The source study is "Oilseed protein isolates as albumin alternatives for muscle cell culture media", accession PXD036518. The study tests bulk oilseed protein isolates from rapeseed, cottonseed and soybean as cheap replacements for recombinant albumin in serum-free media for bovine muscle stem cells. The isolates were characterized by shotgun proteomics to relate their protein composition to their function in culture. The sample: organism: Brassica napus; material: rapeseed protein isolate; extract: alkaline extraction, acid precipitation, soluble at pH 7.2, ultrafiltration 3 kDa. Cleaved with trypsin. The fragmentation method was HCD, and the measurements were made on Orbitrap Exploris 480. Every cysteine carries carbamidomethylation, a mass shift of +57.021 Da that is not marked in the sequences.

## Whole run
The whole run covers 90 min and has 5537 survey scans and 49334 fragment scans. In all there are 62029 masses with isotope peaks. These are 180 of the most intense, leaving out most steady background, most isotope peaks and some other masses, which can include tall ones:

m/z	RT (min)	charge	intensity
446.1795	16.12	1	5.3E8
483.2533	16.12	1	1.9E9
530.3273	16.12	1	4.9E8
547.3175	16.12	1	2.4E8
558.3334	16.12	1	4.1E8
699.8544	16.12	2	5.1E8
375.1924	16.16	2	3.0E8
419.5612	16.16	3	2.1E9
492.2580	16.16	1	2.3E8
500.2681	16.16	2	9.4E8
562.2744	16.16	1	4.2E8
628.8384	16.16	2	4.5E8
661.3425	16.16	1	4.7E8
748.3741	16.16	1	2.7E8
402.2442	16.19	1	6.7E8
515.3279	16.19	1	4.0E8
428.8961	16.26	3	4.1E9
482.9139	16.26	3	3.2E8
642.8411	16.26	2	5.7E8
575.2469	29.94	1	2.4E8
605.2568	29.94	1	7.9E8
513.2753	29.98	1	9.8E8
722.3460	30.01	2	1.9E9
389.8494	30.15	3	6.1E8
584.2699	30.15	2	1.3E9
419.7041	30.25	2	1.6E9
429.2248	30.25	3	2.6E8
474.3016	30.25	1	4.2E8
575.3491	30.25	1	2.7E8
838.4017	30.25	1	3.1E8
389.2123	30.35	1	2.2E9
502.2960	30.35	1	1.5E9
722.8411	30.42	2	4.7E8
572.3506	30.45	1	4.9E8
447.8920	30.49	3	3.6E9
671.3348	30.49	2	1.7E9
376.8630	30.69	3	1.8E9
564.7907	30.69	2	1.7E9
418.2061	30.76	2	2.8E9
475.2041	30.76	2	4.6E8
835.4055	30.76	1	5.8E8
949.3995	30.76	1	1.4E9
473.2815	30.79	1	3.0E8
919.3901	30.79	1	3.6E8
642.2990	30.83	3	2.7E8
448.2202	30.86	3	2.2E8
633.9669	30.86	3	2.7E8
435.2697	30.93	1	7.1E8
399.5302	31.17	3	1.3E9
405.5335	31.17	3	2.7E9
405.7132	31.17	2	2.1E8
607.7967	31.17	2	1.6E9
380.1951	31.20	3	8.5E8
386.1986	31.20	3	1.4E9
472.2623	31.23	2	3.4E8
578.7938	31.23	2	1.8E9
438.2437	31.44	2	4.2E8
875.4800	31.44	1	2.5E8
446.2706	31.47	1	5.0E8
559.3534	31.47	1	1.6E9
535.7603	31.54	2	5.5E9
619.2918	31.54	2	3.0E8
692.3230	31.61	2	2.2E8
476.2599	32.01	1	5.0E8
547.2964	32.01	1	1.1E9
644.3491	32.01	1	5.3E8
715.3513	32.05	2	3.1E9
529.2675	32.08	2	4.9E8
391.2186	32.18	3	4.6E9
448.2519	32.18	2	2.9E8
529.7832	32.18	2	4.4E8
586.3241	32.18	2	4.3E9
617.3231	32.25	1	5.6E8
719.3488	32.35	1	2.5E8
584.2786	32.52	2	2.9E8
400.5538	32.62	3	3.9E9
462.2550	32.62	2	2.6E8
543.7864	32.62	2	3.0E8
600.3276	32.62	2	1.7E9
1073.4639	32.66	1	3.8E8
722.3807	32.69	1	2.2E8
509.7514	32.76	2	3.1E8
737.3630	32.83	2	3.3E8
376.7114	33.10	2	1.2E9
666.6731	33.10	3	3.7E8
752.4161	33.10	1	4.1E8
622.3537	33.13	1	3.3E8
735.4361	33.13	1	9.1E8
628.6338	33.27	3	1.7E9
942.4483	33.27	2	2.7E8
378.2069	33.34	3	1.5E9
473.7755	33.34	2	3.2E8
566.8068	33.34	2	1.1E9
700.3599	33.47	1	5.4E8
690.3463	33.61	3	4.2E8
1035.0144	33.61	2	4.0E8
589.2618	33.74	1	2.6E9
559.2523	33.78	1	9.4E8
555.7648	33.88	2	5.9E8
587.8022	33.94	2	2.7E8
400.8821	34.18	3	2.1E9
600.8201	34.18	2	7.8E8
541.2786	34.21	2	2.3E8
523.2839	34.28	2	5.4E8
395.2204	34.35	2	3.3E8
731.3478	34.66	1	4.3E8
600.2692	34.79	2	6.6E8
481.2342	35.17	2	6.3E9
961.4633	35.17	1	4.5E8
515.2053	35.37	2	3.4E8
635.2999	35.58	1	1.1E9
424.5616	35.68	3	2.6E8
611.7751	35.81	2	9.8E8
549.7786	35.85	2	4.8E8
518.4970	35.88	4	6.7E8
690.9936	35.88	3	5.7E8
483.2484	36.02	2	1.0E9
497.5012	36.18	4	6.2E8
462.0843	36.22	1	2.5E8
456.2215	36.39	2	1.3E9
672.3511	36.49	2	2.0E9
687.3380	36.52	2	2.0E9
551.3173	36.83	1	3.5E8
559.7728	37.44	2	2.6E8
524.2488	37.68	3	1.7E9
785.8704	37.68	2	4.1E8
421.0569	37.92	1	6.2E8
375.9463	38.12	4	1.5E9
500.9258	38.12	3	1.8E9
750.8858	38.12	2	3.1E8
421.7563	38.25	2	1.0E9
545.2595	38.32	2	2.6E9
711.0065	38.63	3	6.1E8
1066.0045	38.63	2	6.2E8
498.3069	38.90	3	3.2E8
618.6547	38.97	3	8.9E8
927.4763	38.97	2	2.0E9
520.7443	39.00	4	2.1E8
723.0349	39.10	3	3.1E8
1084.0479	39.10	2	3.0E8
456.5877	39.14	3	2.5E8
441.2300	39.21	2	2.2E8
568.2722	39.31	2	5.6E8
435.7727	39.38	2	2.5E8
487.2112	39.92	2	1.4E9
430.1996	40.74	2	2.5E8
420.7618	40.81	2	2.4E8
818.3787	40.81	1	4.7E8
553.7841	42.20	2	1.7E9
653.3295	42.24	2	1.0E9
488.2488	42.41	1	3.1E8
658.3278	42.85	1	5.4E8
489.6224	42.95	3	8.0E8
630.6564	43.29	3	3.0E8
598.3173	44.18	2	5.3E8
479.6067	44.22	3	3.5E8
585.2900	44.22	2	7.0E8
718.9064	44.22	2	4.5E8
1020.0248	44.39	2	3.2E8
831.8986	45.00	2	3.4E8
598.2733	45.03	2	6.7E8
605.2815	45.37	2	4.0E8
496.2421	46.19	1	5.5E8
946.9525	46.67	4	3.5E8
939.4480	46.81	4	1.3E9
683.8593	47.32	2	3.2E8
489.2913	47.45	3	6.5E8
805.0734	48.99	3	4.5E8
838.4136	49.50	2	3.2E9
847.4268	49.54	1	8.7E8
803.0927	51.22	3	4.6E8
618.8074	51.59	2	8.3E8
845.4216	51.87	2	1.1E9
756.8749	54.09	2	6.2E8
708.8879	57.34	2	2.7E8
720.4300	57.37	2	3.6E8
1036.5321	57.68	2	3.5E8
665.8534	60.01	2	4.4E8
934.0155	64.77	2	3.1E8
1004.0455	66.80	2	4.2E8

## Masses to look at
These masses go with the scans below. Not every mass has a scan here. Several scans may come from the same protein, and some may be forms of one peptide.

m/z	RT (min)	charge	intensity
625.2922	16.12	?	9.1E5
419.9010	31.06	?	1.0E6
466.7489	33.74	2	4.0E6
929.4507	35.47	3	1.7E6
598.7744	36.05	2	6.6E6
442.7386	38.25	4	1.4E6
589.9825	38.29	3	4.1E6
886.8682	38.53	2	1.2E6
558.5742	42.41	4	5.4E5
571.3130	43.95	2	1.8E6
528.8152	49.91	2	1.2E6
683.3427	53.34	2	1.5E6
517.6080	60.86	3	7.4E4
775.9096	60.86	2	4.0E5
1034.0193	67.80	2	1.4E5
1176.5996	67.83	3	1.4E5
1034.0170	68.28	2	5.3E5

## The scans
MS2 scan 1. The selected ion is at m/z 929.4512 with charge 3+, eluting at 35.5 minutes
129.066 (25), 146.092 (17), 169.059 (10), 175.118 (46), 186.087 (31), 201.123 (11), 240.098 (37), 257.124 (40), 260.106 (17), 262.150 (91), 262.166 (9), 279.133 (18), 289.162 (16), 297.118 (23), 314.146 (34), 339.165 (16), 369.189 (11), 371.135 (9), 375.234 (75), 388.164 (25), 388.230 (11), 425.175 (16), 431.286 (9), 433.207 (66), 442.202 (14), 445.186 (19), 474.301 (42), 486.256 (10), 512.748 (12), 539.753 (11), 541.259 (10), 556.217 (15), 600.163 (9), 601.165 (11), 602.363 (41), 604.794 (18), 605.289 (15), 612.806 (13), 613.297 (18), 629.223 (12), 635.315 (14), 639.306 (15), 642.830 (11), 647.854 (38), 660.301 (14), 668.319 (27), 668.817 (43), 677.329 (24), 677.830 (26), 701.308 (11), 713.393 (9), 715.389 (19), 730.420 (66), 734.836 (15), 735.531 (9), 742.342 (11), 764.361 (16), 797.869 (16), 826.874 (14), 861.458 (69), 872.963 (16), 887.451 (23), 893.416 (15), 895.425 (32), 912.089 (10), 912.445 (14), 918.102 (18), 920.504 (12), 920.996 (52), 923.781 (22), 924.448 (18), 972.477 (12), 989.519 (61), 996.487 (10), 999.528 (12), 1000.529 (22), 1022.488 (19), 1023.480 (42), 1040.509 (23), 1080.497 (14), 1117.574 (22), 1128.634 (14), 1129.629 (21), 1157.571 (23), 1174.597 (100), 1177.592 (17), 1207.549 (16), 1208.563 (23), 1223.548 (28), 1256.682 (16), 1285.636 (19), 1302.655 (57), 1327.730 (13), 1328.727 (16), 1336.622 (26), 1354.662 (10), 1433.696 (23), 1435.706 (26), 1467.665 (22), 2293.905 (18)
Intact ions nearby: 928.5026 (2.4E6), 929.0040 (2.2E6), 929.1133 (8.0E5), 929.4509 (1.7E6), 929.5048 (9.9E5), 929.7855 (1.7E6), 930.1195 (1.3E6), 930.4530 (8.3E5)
Matched peaks: no assignments
Peptide: unassigned

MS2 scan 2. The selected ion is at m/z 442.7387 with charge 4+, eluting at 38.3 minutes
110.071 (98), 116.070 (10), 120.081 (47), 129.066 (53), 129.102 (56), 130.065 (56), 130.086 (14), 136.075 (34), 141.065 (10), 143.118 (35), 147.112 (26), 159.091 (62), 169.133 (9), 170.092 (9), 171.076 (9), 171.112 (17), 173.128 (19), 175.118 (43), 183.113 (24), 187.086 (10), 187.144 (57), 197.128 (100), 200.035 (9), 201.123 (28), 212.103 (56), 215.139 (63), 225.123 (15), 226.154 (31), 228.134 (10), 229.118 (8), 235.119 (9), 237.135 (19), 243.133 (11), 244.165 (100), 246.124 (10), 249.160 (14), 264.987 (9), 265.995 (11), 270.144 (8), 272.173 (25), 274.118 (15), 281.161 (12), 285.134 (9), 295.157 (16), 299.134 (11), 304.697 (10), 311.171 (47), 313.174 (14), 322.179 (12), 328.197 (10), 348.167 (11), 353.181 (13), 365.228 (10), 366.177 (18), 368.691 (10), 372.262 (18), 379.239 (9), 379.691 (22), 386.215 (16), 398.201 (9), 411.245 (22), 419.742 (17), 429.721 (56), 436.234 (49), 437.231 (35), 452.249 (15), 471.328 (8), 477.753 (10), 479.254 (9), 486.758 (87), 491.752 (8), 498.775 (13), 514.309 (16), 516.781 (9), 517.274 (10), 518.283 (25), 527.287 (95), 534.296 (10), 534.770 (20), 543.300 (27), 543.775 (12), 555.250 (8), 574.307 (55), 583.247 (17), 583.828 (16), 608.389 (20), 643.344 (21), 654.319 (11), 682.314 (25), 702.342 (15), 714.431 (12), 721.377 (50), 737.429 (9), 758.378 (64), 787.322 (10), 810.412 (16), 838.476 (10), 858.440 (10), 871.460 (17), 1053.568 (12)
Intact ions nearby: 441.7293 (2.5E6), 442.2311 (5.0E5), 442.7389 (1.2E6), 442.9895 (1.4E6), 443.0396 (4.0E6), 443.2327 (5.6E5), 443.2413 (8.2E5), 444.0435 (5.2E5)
Matched peaks: 110.071 (imm H), 129.066 (b2), 129.102 (y1-H2O), 130.086 (y1-NH3), 147.112 (y1), 159.091 (imm W), 226.154 (y2-H2O), 228.134 (b3), 244.165 (y2), 304.697 (y5++), 311.171 (b4-H2O), 348.167 (internal EHV-H2O), 365.228 (internal HVK), 366.177 (internal EHV), 372.262 (y3), 398.201 (b5-H2O), 419.742 (y7++), 471.328 (y4), 498.775 (y9++), 518.283 (y10-H2O++), 527.287 (y10++), 583.828 (y11++), 608.389 (y5), 737.429 (y6), 838.476 (y7), 1053.568 (y10)
Peptide: GAVTSWLGGTTEHVKPK
Match confidence: very high, 99%
Competing matches: -

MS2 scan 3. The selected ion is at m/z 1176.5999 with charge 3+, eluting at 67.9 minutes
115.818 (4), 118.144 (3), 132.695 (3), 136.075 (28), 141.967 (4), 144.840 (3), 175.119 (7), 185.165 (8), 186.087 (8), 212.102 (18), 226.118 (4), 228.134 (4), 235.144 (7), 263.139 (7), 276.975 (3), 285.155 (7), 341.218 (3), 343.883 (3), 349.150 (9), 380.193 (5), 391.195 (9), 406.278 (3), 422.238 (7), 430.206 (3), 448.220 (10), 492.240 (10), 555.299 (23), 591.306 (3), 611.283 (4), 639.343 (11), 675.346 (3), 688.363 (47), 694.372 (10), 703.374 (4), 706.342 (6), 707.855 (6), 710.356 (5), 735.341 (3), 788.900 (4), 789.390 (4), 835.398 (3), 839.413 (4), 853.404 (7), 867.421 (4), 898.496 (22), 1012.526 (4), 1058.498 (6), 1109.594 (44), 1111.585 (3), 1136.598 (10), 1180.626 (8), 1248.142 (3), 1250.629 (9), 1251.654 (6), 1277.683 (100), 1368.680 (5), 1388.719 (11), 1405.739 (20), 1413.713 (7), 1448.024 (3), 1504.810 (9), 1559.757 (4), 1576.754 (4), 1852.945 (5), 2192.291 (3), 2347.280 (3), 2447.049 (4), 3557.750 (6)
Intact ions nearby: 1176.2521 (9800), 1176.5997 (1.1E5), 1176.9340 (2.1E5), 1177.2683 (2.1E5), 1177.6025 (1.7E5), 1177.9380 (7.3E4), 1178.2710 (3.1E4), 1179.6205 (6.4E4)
Matched peaks: 136.075 (imm Y), 175.119 (y1), 185.165 (a2), 186.087 (internal GQ), 212.102 (internal PN), 226.118 (internal QP), 228.134 (internal LN), 235.144 (internal YV-CO), 263.139 (internal YV), 285.155 (internal GLN), 341.218 (b4), 349.150 (internal GQY), 380.193 (internal PAPN), 391.195 (y3), 422.238 (internal PNPL), 448.220 (internal GLNY), 492.240 (y4), 555.299 (y10++), 591.306 (b6), 639.343 (y12++), 688.363 (y6), 694.372 (y13-H2O++), 703.374 (y13++), 706.342 (b7), 835.398 (b8-H2O), 853.404 (b8), 898.496 (y8), 1012.526 (y9), 1109.594 (y10), 1136.598 (b11), 1180.626 (y11), 1250.629 (b12), 1277.683 (y12), 1388.719 (y13-NH3), 1405.739 (y13), 1413.713 (b13), 1504.810 (y14), 1559.757 (b14-NH3), 1576.754 (b14), 1852.945 (y17)
Peptide: LVAGSYDFLGLNYYVGQYVQPAPNPLPVTSER
Match confidence: very high, 99%
Competing matches: -

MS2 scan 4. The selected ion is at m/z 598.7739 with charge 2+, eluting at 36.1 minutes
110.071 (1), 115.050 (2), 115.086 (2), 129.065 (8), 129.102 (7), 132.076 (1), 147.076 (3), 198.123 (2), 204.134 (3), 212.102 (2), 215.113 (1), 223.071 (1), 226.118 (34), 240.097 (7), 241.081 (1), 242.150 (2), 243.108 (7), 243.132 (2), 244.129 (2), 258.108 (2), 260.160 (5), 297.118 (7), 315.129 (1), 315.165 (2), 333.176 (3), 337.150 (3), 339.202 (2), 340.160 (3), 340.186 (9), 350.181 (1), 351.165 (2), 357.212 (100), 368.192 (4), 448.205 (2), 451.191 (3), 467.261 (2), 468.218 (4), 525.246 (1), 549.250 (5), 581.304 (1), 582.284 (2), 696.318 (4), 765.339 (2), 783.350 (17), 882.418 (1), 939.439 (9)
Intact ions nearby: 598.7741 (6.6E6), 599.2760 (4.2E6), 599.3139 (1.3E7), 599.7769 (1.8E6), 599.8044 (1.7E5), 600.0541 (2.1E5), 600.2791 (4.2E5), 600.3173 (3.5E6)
Matched peaks: 129.102 (y1-H2O), 204.134 (y2), 226.118 (internal GVS-H2O), 240.097 (b2-H2O), 241.081 (b2-NH3), 244.129 (internal GVS), 258.108 (b2), 297.118 (b3-H2O), 315.129 (b3), 315.165 (y3-H2O), 333.176 (y3), 448.205 (y4), 525.246 (y10-H2O++), 549.250 (y5), 696.318 (y6), 765.339 (y7-H2O), 783.350 (y7), 882.418 (y8), 939.439 (y9)
Peptide: EQGVSFTDEGK
Match confidence: very high, 99%
Competing matches: -

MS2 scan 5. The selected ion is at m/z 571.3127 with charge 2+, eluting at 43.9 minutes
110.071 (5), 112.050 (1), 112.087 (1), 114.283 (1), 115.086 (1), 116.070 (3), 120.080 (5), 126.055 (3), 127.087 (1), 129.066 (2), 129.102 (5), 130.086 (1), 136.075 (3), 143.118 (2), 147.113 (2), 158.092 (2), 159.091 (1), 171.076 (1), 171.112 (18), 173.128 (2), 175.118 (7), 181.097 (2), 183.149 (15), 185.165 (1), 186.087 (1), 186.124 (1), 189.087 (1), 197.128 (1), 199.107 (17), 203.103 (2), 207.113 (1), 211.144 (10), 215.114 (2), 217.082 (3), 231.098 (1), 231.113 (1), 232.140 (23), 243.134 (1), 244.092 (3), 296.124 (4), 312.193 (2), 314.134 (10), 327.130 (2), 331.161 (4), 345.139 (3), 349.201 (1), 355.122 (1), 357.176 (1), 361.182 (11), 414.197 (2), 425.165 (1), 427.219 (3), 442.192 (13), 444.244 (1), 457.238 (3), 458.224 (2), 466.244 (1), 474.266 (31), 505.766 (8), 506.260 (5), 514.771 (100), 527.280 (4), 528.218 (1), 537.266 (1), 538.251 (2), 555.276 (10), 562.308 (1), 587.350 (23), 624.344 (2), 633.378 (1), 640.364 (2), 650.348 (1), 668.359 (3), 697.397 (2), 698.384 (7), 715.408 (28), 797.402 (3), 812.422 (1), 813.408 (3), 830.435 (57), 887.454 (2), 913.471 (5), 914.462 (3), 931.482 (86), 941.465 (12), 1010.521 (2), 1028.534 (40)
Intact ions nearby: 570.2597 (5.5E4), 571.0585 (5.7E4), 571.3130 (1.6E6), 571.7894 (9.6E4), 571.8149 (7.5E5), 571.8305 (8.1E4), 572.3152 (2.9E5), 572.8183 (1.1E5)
Matched peaks: 112.087 (imm R-NH3), 158.092 (y1-NH3), 171.112 (internal PT-CO), 175.118 (y1), 181.097 (internal PT-H2O), 183.149 (a2), 189.087 (internal TD-CO), 199.107 (internal PT), 211.144 (b2), 215.114 (y2-NH3), 217.082 (internal TD), 232.140 (y2), 243.134 (internal LE), 244.092 (internal DQ), 296.124 (internal PTD-H2O), 312.193 (b3), 314.134 (internal PTD), 327.130 (internal TDQ-H2O), 345.139 (internal TDQ), 349.201 (y6-H2O++), 357.176 (internal DQI), 361.182 (y3), 427.219 (b4), 442.192 (internal PTDQ), 457.238 (y4-NH3), 458.224 (internal TDQI), 466.244 (y8++), 474.266 (y4), 505.766 (y9-H2O++), 506.260 (y9-NH3++), 514.771 (y9++), 527.280 (a5), 537.266 (b5-H2O), 538.251 (b5-NH3), 555.276 (b5), 562.308 (p-H2O++), 587.350 (y5), 640.364 (a6), 650.348 (b6-H2O), 668.359 (b6), 697.397 (y6-H2O), 698.384 (y6-NH3), 715.408 (y6), 812.422 (y7-H2O), 813.408 (y7-NH3), 830.435 (y7), 913.471 (y8-H2O), 914.462 (y8-NH3), 931.482 (y8), 1010.521 (y9-H2O), 1028.534 (y9)
Peptide: IPTDQILEGR
Match confidence: very high, 99%
Competing matches: -

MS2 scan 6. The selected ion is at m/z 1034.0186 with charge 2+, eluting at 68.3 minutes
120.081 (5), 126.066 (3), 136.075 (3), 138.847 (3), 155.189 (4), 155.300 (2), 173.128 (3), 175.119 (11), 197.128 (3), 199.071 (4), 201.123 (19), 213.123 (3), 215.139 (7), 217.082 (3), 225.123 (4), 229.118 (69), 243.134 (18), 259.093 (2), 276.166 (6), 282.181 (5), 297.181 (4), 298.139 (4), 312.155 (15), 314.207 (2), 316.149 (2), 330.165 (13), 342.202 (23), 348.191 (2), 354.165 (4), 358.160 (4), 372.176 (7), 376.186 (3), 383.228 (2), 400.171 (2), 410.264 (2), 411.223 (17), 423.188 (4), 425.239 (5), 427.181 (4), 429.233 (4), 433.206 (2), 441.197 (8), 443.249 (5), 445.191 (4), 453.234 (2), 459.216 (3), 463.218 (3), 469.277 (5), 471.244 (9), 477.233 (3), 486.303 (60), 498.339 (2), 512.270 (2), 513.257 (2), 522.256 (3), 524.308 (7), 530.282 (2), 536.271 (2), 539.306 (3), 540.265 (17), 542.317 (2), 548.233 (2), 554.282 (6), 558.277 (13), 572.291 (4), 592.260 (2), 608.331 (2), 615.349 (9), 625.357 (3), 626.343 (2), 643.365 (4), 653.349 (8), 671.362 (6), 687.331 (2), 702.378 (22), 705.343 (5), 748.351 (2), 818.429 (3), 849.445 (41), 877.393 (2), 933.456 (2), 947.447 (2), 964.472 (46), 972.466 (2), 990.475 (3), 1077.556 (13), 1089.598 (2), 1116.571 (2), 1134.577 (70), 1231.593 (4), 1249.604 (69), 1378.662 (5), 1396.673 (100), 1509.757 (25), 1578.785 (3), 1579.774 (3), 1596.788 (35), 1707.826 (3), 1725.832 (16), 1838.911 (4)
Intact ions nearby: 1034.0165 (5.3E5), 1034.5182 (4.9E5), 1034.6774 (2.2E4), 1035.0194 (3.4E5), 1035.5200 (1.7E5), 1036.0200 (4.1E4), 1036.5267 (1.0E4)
Matched peaks: 120.081 (imm F), 175.119 (y1), 197.128 (internal LT-H2O), 199.071 (internal ES-H2O), 201.123 (a2), 215.139 (internal LT), 217.082 (internal ES), 225.123 (internal EI-H2O), 229.118 (b2), 243.134 (internal EI), 276.166 (y2), 312.155 (internal IES-H2O), 314.207 (a3), 330.165 (internal IES), 342.202 (b3), 348.191 (internal SLF), 354.165 (internal EIE-H2O), 372.176 (internal EIE), 376.186 (internal LFD), 433.206 (internal LFDG), 443.249 (a4), 453.234 (b4-H2O), 463.218 (internal SLFD), 469.277 (y4-NH3), 471.244 (b4), 477.233 (internal ESLF), 486.303 (y4), 530.282 (a5), 540.265 (b5-H2O), 558.277 (b5), 615.349 (y5), 643.365 (a6), 653.349 (b6-H2O), 671.362 (b6), 702.378 (y6), 818.429 (b7), 849.445 (y7), 933.456 (b8), 947.447 (y8-NH3), 964.472 (y8), 972.466 (b9-H2O), 990.475 (b9), 1077.556 (y9), 1116.571 (y10-H2O), 1134.577 (y10), 1231.593 (y11-H2O), 1249.604 (y11), 1378.662 (y12-H2O), 1396.673 (y12), 1509.757 (y13), 1578.785 (y14-H2O), 1579.774 (y14-NH3), 1596.788 (y14), 1707.826 (y15-H2O), 1725.832 (y15), 1838.911 (y16)
Peptide: VEIESLFDGIDFSEPLTR
Match confidence: low, 50%
Competing matches: VEIESLFDGLDFSEPLTR - low, 50%
These differ only by I and L, which have the same mass.

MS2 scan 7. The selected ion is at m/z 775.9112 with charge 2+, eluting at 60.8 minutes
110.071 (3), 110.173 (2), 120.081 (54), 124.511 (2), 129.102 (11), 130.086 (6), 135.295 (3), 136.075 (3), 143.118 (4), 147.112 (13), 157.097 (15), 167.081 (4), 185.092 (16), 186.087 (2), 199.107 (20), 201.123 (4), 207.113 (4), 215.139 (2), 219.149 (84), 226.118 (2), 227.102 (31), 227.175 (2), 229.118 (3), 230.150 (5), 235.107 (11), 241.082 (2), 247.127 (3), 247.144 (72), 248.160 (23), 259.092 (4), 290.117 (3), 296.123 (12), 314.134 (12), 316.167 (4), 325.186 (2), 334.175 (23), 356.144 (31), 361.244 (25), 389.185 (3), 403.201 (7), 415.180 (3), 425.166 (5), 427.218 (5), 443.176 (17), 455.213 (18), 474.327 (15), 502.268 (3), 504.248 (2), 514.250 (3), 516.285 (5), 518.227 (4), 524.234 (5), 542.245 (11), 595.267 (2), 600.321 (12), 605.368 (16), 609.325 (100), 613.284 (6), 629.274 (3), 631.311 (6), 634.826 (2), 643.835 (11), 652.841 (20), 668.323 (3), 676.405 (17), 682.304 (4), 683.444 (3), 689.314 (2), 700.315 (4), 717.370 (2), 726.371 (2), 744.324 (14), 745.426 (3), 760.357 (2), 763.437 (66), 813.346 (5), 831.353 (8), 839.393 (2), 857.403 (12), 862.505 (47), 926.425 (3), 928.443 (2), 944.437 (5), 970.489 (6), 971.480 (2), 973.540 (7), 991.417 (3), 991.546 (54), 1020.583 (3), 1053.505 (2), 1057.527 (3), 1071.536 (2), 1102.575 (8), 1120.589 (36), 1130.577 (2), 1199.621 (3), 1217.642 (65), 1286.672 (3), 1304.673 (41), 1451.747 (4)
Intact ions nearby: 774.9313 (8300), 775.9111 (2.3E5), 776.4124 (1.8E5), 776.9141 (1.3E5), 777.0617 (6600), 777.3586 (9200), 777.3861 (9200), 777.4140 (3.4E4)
Matched peaks: 120.081 (imm F), 129.102 (y1-H2O), 130.086 (y1-NH3), 147.112 (y1), 157.097 (internal SP-CO), 167.081 (internal SP-H2O), 185.092 (internal SP), 199.107 (internal PE-CO), 201.123 (internal EV-CO), 207.113 (internal FS-CO), 215.139 (internal LT), 219.149 (a2), 227.102 (internal PE), 227.175 (internal IL), 229.118 (internal EV), 230.150 (y2-H2O), 235.107 (internal FS), 241.082 (internal EE-H2O), 247.144 (b2), 248.160 (y2), 259.092 (internal EE), 290.117 (internal SAM), 296.123 (internal SPE-H2O), 314.134 (internal SPE), 316.167 (b3-H2O), 334.175 (b3), 356.144 (internal PEE), 361.244 (y3), 389.185 (internal VSAM), 403.201 (internal SAMI), 443.176 (internal SPEE), 455.213 (internal PEEV), 474.327 (y4), 542.245 (internal PEEVS), 600.321 (y11-H2O++), 605.368 (y5), 609.325 (y11++), 613.284 (internal PEEVSA), 643.835 (y12-H2O++), 652.841 (y12++), 676.405 (y6), 689.314 (b6), 717.370 (y13-H2O++), 726.371 (y13++), 745.426 (y7-H2O), 763.437 (y7), 857.403 (b8-H2O), 862.505 (y8), 928.443 (b9-H2O), 973.540 (y9-H2O), 991.546 (y9), 1102.575 (y10-H2O), 1120.589 (y10), 1199.621 (y11-H2O), 1217.642 (y11), 1286.672 (y12-H2O), 1304.673 (y12), 1451.747 (y13)
Peptide: VFSPEEVSAMILTK
Match confidence: very high, 99%
Competing matches: -

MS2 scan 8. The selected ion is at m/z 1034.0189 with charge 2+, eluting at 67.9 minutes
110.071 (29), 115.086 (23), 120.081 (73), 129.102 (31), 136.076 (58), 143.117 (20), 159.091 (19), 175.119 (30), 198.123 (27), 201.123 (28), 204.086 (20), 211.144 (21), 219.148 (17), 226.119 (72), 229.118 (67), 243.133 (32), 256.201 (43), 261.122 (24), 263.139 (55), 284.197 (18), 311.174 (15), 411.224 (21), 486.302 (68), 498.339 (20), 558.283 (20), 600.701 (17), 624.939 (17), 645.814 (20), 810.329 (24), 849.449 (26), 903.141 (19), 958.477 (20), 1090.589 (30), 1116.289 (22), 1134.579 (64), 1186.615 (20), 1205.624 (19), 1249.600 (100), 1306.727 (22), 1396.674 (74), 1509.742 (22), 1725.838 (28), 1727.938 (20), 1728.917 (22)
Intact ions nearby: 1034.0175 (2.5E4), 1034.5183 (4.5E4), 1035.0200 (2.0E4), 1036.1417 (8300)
Matched peaks: no assignments
Peptide: none found

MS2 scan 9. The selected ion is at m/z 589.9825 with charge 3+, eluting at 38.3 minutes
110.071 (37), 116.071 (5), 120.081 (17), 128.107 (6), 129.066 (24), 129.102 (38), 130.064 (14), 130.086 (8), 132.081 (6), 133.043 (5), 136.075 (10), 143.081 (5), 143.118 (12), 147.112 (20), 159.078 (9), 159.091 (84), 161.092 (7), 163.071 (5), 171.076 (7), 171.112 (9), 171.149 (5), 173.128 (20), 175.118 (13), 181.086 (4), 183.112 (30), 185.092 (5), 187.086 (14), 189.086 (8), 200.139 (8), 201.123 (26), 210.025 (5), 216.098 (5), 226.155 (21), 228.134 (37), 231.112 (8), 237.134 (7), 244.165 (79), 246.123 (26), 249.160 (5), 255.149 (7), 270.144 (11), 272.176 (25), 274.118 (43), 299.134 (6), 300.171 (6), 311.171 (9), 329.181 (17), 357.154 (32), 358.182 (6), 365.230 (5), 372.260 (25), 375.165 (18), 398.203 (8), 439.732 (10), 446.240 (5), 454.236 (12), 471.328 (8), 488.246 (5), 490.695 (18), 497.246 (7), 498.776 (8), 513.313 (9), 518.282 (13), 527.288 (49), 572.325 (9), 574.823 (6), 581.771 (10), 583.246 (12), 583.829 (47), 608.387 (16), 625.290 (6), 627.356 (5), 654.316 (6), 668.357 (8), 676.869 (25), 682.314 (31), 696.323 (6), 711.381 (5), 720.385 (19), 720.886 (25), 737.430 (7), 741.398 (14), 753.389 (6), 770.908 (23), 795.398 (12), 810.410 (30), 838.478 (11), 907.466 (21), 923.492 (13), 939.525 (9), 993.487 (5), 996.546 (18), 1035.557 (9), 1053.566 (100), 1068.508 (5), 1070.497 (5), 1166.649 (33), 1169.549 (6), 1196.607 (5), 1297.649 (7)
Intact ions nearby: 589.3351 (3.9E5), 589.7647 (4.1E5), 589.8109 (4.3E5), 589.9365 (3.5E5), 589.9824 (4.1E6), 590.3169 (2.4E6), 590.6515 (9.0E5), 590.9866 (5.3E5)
The same neutral mass as scan 2, in a different charge state and at about the same time. Recurring here: that scan's y4, y5, y6, y7, y9++, y10, y10++ and y11++.
Matched peaks: 110.071 (imm H), 129.066 (b2), 129.102 (y1-H2O), 130.086 (y1-NH3), 143.118 (internal AV-CO), 147.112 (y1), 159.078 (internal GT), 159.091 (imm W), 161.092 (internal TS-CO), 171.076 (internal TS-H2O), 171.112 (internal AV), 173.128 (internal VT-CO), 183.112 (internal VT-H2O), 189.086 (internal TS), 200.139 (a3), 201.123 (internal VT), 216.098 (internal GGT), 226.155 (y2-H2O), 228.134 (b3), 237.134 (internal HV), 244.165 (y2), 246.123 (internal SW-CO), 272.176 (internal WL-CO), 274.118 (internal SW), 300.171 (internal WL), 311.171 (b4-H2O), 329.181 (b4), 357.154 (internal TSW-H2O), 365.230 (internal HVK), 372.260 (y3), 375.165 (internal TSW), 398.203 (b5-H2O), 471.328 (y4), 488.246 (internal TSWL), 498.776 (y9++), 518.282 (y10-H2O++), 527.288 (y10++), 574.823 (y11-H2O++), 583.829 (y11++), 608.387 (y5), 668.357 (y12-NH3++), 676.869 (y12++), 711.381 (y13-H2O++), 720.385 (y13++), 720.886 (y13++ isotope), 737.430 (y6), 770.908 (y14++), 838.478 (y7), 939.525 (y8), 996.546 (y9), 1035.557 (y10-H2O), 1053.566 (y10), 1166.649 (y11)
Peptide: GAVTSWLGGTTEHVKPK
Match confidence: very high, 99%
Competing matches: -

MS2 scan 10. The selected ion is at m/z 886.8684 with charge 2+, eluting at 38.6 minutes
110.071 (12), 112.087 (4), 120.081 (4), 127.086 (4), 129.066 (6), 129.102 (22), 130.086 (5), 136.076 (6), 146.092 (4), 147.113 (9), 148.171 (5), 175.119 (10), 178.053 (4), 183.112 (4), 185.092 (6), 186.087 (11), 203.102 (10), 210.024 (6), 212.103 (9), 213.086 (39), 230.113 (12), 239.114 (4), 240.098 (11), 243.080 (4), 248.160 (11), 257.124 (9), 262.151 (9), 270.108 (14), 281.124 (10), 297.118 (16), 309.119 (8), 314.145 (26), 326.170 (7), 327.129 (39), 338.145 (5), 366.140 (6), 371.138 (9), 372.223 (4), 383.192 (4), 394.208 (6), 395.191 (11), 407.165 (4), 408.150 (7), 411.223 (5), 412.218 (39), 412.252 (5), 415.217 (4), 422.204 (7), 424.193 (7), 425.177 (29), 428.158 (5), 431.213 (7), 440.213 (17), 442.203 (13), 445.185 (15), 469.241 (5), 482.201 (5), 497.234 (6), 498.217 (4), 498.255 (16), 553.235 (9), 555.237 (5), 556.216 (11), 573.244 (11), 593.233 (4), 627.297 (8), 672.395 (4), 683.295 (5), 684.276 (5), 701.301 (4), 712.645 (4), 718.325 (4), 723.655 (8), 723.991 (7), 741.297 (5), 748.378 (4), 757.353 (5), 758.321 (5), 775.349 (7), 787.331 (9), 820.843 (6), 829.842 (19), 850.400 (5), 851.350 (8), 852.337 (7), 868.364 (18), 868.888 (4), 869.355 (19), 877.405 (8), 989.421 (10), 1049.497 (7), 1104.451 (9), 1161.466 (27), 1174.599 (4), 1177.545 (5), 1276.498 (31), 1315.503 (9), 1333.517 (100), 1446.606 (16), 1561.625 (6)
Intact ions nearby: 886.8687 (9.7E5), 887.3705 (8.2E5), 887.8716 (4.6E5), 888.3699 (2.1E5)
Matched peaks: 129.102 (y1-H2O), 130.086 (y1-NH3), 136.076 (imm Y), 147.113 (y1), 212.103 (b3), 248.160 (y2), 270.108 (internal GPD), 309.119 (b4-H2O), 326.170 (internal PDL), 327.129 (b4), 383.192 (internal GPDL), 411.223 (y3), 412.218 (a5), 422.204 (b5-H2O), 440.213 (b5), 469.241 (a6), 497.234 (b6), 498.217 (internal PDLGN[+0.9840]), 498.255 (y4), 555.237 (internal PDLGN[+0.9840]G), 627.297 (y5), 787.331 (y6), 820.843 (y15-H2O++), 829.842 (y15++), 989.421 (y8), 1104.451 (y9), 1161.466 (y10), 1276.498 (y11), 1315.503 (y12-H2O), 1333.517 (y12), 1446.606 (y13), 1561.625 (y14)
Peptide: GGPDLGN[+0.9840]GDTTCESYTK
Match confidence: very high, 99%
Competing matches: -

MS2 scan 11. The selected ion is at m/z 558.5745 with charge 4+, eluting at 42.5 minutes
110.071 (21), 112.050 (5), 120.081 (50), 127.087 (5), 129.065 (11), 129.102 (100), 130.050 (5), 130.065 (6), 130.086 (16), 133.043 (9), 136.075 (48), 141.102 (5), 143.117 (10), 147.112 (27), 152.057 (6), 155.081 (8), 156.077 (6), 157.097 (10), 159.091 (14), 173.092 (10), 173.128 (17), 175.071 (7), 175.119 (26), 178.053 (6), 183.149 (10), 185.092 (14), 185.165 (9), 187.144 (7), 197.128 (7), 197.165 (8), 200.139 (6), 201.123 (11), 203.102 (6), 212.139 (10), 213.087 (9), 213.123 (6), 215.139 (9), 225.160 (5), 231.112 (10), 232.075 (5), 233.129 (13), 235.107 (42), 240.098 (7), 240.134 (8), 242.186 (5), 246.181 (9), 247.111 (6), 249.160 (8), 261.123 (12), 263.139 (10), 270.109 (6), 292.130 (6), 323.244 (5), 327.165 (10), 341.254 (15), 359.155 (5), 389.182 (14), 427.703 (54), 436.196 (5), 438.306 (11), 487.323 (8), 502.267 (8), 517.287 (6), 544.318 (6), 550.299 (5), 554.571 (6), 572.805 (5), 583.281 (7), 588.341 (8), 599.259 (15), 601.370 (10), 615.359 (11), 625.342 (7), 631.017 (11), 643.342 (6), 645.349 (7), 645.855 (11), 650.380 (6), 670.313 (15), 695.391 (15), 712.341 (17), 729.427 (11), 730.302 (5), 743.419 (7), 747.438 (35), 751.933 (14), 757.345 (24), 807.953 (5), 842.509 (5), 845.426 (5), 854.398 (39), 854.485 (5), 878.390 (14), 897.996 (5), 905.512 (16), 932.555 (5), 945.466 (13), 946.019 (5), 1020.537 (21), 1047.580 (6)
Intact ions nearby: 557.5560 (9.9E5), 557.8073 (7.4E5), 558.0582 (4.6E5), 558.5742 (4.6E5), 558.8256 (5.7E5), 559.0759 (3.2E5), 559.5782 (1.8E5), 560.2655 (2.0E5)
Matched peaks: 129.102 (y1-H2O), 130.086 (y1-NH3), 136.075 (imm Y), 147.112 (y1), 225.160 (b2-NH3), 242.186 (b2), 246.181 (y2), 323.244 (b3-H2O), 341.254 (b3), 359.155 (internal DKD), 389.182 (internal PYQ), 438.306 (b4), 487.323 (y4), 502.267 (internal PYQI), 588.341 (y10++), 601.370 (b5), 631.017 (y16+++), 645.855 (y11++), 650.380 (y5), 695.391 (y12++), 729.427 (b6), 743.419 (y13-NH3++), 747.438 (y6), 751.933 (y13++), 842.509 (b7), 932.555 (y8), 946.019 (y16++), 1047.580 (y9)
Peptide: KLVPYQIVDKDGKPYIQVK
Match confidence: very high, 99%
Competing matches: -

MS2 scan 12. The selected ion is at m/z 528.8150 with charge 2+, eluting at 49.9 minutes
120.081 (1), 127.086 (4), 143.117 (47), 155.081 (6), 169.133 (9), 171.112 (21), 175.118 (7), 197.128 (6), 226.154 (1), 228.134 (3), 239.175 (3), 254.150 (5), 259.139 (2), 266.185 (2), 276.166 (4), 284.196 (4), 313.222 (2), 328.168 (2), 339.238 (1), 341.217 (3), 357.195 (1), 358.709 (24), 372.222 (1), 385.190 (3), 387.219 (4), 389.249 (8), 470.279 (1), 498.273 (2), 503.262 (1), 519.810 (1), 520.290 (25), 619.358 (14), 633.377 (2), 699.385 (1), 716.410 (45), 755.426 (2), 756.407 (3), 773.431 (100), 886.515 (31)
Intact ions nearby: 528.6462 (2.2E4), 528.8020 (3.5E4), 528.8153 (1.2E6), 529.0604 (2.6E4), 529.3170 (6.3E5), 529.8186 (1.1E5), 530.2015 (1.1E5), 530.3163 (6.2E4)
Matched peaks: 127.086 (internal GP-CO), 143.117 (a2), 155.081 (internal GP), 169.133 (internal PV-CO), 171.112 (b2), 175.118 (y1), 197.128 (internal PV), 254.150 (internal GPV), 259.139 (y2-NH3), 266.185 (b3-H2O), 276.166 (y2), 284.196 (b3), 313.222 (a4), 328.168 (internal PVM), 341.217 (b4), 358.709 (y6++), 372.222 (y3-NH3), 385.190 (internal GPVM), 387.219 (y7++), 389.249 (y3), 503.262 (y4-NH3), 519.810 (p-H2O++), 520.290 (y4), 619.358 (y5), 699.385 (y6-NH3), 716.410 (y6), 755.426 (y7-H2O), 756.407 (y7-NH3), 773.431 (y7), 886.515 (y8)
Peptide: GIIGPVMITR
Match confidence: very high, 99%
Competing matches: -

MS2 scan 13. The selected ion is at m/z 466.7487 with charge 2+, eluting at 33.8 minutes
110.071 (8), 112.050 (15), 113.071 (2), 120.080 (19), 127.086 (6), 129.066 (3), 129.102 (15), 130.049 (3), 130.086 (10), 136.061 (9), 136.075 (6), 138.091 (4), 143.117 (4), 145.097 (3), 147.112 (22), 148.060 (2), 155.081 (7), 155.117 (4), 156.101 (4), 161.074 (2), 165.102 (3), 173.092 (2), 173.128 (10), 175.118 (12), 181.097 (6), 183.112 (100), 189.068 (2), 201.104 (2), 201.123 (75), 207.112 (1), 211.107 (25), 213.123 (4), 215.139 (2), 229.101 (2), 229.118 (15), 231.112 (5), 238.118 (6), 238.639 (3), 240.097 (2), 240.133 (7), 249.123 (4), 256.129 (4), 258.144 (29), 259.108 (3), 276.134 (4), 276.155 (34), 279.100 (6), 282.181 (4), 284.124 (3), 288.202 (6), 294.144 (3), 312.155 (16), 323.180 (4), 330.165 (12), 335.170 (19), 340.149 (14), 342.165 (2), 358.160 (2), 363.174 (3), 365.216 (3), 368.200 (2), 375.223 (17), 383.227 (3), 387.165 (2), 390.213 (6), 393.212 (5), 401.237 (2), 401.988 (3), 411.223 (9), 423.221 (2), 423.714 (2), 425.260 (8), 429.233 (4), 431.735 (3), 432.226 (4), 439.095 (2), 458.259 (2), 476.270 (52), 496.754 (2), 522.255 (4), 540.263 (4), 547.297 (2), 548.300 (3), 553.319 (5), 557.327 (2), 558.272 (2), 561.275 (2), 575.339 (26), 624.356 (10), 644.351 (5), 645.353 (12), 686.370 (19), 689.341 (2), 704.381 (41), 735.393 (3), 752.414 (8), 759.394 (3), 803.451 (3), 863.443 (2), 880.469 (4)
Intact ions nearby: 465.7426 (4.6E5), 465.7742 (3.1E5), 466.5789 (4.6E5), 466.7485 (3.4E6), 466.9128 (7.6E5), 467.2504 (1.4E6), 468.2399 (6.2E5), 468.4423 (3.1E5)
Matched peaks: 129.102 (y1-H2O), 130.086 (y1-NH3), 147.112 (y1), 201.123 (a2), 211.107 (b2-H2O), 229.118 (b2), 238.639 (y4++), 258.144 (y2-H2O), 276.155 (y2), 330.165 (a3), 340.149 (b3-H2O), 358.160 (b3), 375.223 (y3), 429.233 (internal VEVT), 458.259 (y4-H2O), 476.270 (y4), 540.263 (b5-H2O), 557.327 (y5-H2O), 558.272 (b5), 575.339 (y5), 686.370 (y6-H2O), 704.381 (y6), 803.451 (y7)
Peptide: EVEVTVEK
Match confidence: very high, 99%
Competing matches: -

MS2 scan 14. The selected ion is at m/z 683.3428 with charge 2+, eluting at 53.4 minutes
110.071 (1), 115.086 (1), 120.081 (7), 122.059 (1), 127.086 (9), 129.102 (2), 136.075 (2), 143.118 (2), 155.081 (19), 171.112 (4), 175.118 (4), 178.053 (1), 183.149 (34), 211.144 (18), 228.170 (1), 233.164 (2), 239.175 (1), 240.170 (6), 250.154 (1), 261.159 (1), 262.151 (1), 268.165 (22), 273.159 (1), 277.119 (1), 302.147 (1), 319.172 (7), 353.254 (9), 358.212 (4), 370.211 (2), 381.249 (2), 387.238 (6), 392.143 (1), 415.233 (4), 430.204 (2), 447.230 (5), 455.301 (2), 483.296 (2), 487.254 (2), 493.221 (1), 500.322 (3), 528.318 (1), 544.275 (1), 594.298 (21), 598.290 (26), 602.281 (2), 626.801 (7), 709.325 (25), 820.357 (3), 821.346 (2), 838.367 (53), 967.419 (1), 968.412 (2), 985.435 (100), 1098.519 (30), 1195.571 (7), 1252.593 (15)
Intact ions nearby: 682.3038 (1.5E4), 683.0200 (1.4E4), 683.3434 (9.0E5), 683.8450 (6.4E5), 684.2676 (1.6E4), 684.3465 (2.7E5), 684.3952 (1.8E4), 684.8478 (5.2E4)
Matched peaks: 120.081 (imm F), 127.086 (internal GP-CO), 143.118 (a2), 155.081 (internal GP), 171.112 (b2), 175.118 (y1), 183.149 (internal PL-CO), 211.144 (internal PL), 233.164 (internal LF-CO), 240.170 (a3), 250.154 (b3-H2O), 261.159 (internal LF), 262.151 (y2), 268.165 (b3), 277.119 (internal FE), 302.147 (y3-NH3), 319.172 (y3), 353.254 (a4), 358.212 (internal PLF), 381.249 (b4), 392.143 (internal FED), 415.233 (internal GPLF), 430.204 (y4-NH3), 447.230 (y4), 487.254 (internal PLFE), 493.221 (y8++), 500.322 (a5), 528.318 (b5), 594.298 (y5), 598.290 (y10++), 602.281 (internal PLFED), 626.801 (y11++), 709.325 (y6), 820.357 (y7-H2O), 821.346 (y7-NH3), 838.367 (y7), 967.419 (y8-H2O), 968.412 (y8-NH3), 985.435 (y8), 1098.519 (y9), 1195.571 (y10), 1252.593 (y11)
Peptide: IGPLFEDFQGSR
Match confidence: very high, 99%
Competing matches: -

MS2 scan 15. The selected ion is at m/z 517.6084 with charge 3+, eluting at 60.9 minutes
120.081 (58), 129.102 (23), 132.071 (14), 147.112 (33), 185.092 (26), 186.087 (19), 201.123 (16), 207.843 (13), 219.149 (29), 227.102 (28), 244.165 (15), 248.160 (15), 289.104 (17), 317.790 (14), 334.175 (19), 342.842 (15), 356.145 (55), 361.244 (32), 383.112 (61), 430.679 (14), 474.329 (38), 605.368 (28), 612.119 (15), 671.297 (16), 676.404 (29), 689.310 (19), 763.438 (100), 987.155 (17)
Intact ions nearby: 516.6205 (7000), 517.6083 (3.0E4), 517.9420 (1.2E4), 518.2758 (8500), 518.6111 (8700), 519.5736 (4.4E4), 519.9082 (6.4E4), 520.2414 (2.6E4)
Same neutral mass as scan 7, at another charge and at about the same time. Shared peaks include that scan's b6, y1, y2, y3, y4, y5, y6 and y7.
Matched peaks: 120.081 (imm F), 129.102 (y1-H2O), 147.112 (y1), 185.092 (internal SP), 219.149 (a2), 227.102 (internal PE), 248.160 (y2), 334.175 (b3), 356.145 (internal PEE), 361.244 (y3), 474.329 (y4), 605.368 (y5), 671.297 (b6-H2O), 676.404 (y6), 689.310 (b6), 763.438 (y7)
Peptide: VFSPEEVSAMILTK
Match confidence: very high, 99%
Competing matches: -

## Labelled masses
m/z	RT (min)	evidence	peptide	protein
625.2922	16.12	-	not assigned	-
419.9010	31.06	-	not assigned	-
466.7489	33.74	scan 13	EVEVTVEK	Low-temperature-induced 65 kDa protein (A0ABQ8DSM5)
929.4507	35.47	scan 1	not assigned	-
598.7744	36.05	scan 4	EQGVSFTDEGK	Low-temperature-induced 65 kDa protein (A0ABQ8DSM5)
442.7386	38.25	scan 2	GAVTSWLGGTTEHVKPK	Low-temperature-induced 65 kDa protein (A0ABQ8DSM5)
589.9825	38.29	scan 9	GAVTSWLGGTTEHVKPK	Low-temperature-induced 65 kDa protein (A0ABQ8DSM5)
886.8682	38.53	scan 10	GGPDLGN[+0.9840]GDTTCESYTK	thioglucosidase (A0ABQ7Z4E4)
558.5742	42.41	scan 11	KLVPYQIVDKDGKPYIQVK	Uncharacterized protein (A0ABQ8A9S0)
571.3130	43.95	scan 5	IPTDQILEGR	Low-temperature-induced 65 kDa protein (A0ABQ8DSM5)
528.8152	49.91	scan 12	GIIGPVMITR	thioglucosidase (A0ABQ7Z4E4)
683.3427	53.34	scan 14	IGPLFEDFQGSR	thioglucosidase (A0ABQ7Z4E4)
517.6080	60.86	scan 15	VFSPEEVSAMILTK	Uncharacterized protein (A0ABQ8A9S0)
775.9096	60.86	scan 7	VFSPEEVSAMILTK	Uncharacterized protein (A0ABQ8A9S0)
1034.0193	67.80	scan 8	not assigned	-
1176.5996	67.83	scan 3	LVAGSYDFLGLNYYVGQYVQPAPNPLPVTSER	thioglucosidase (A0ABQ7Z4E4)
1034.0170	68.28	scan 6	VEIESLFDGIDFSEPLTR (I or L uncertain)	Uncharacterized protein (A0ABQ8A9S0)

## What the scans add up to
- Scans 2, 4, 5, 9 and 13: 4 peptides of Low-temperature-induced 65 kDa protein (HID58_009440, A0ABQ8DSM5). These scans cover residues 580-608 and 622-638 of its 678 residues.
- Scans 3, 10, 12 and 14: 4 peptides of thioglucosidase (HID58_072378, A0ABQ7Z4E4). These scans cover residues 100-116, 292-301, 359-390 and 411-422 of its 570 residues.
- Scans 6, 7, 11 and 15: 3 peptides of Uncharacterized protein (HID58_051723, A0ABQ8A9S0). These scans cover residues 119-137, 145-158 and 313-330 of its 831 residues.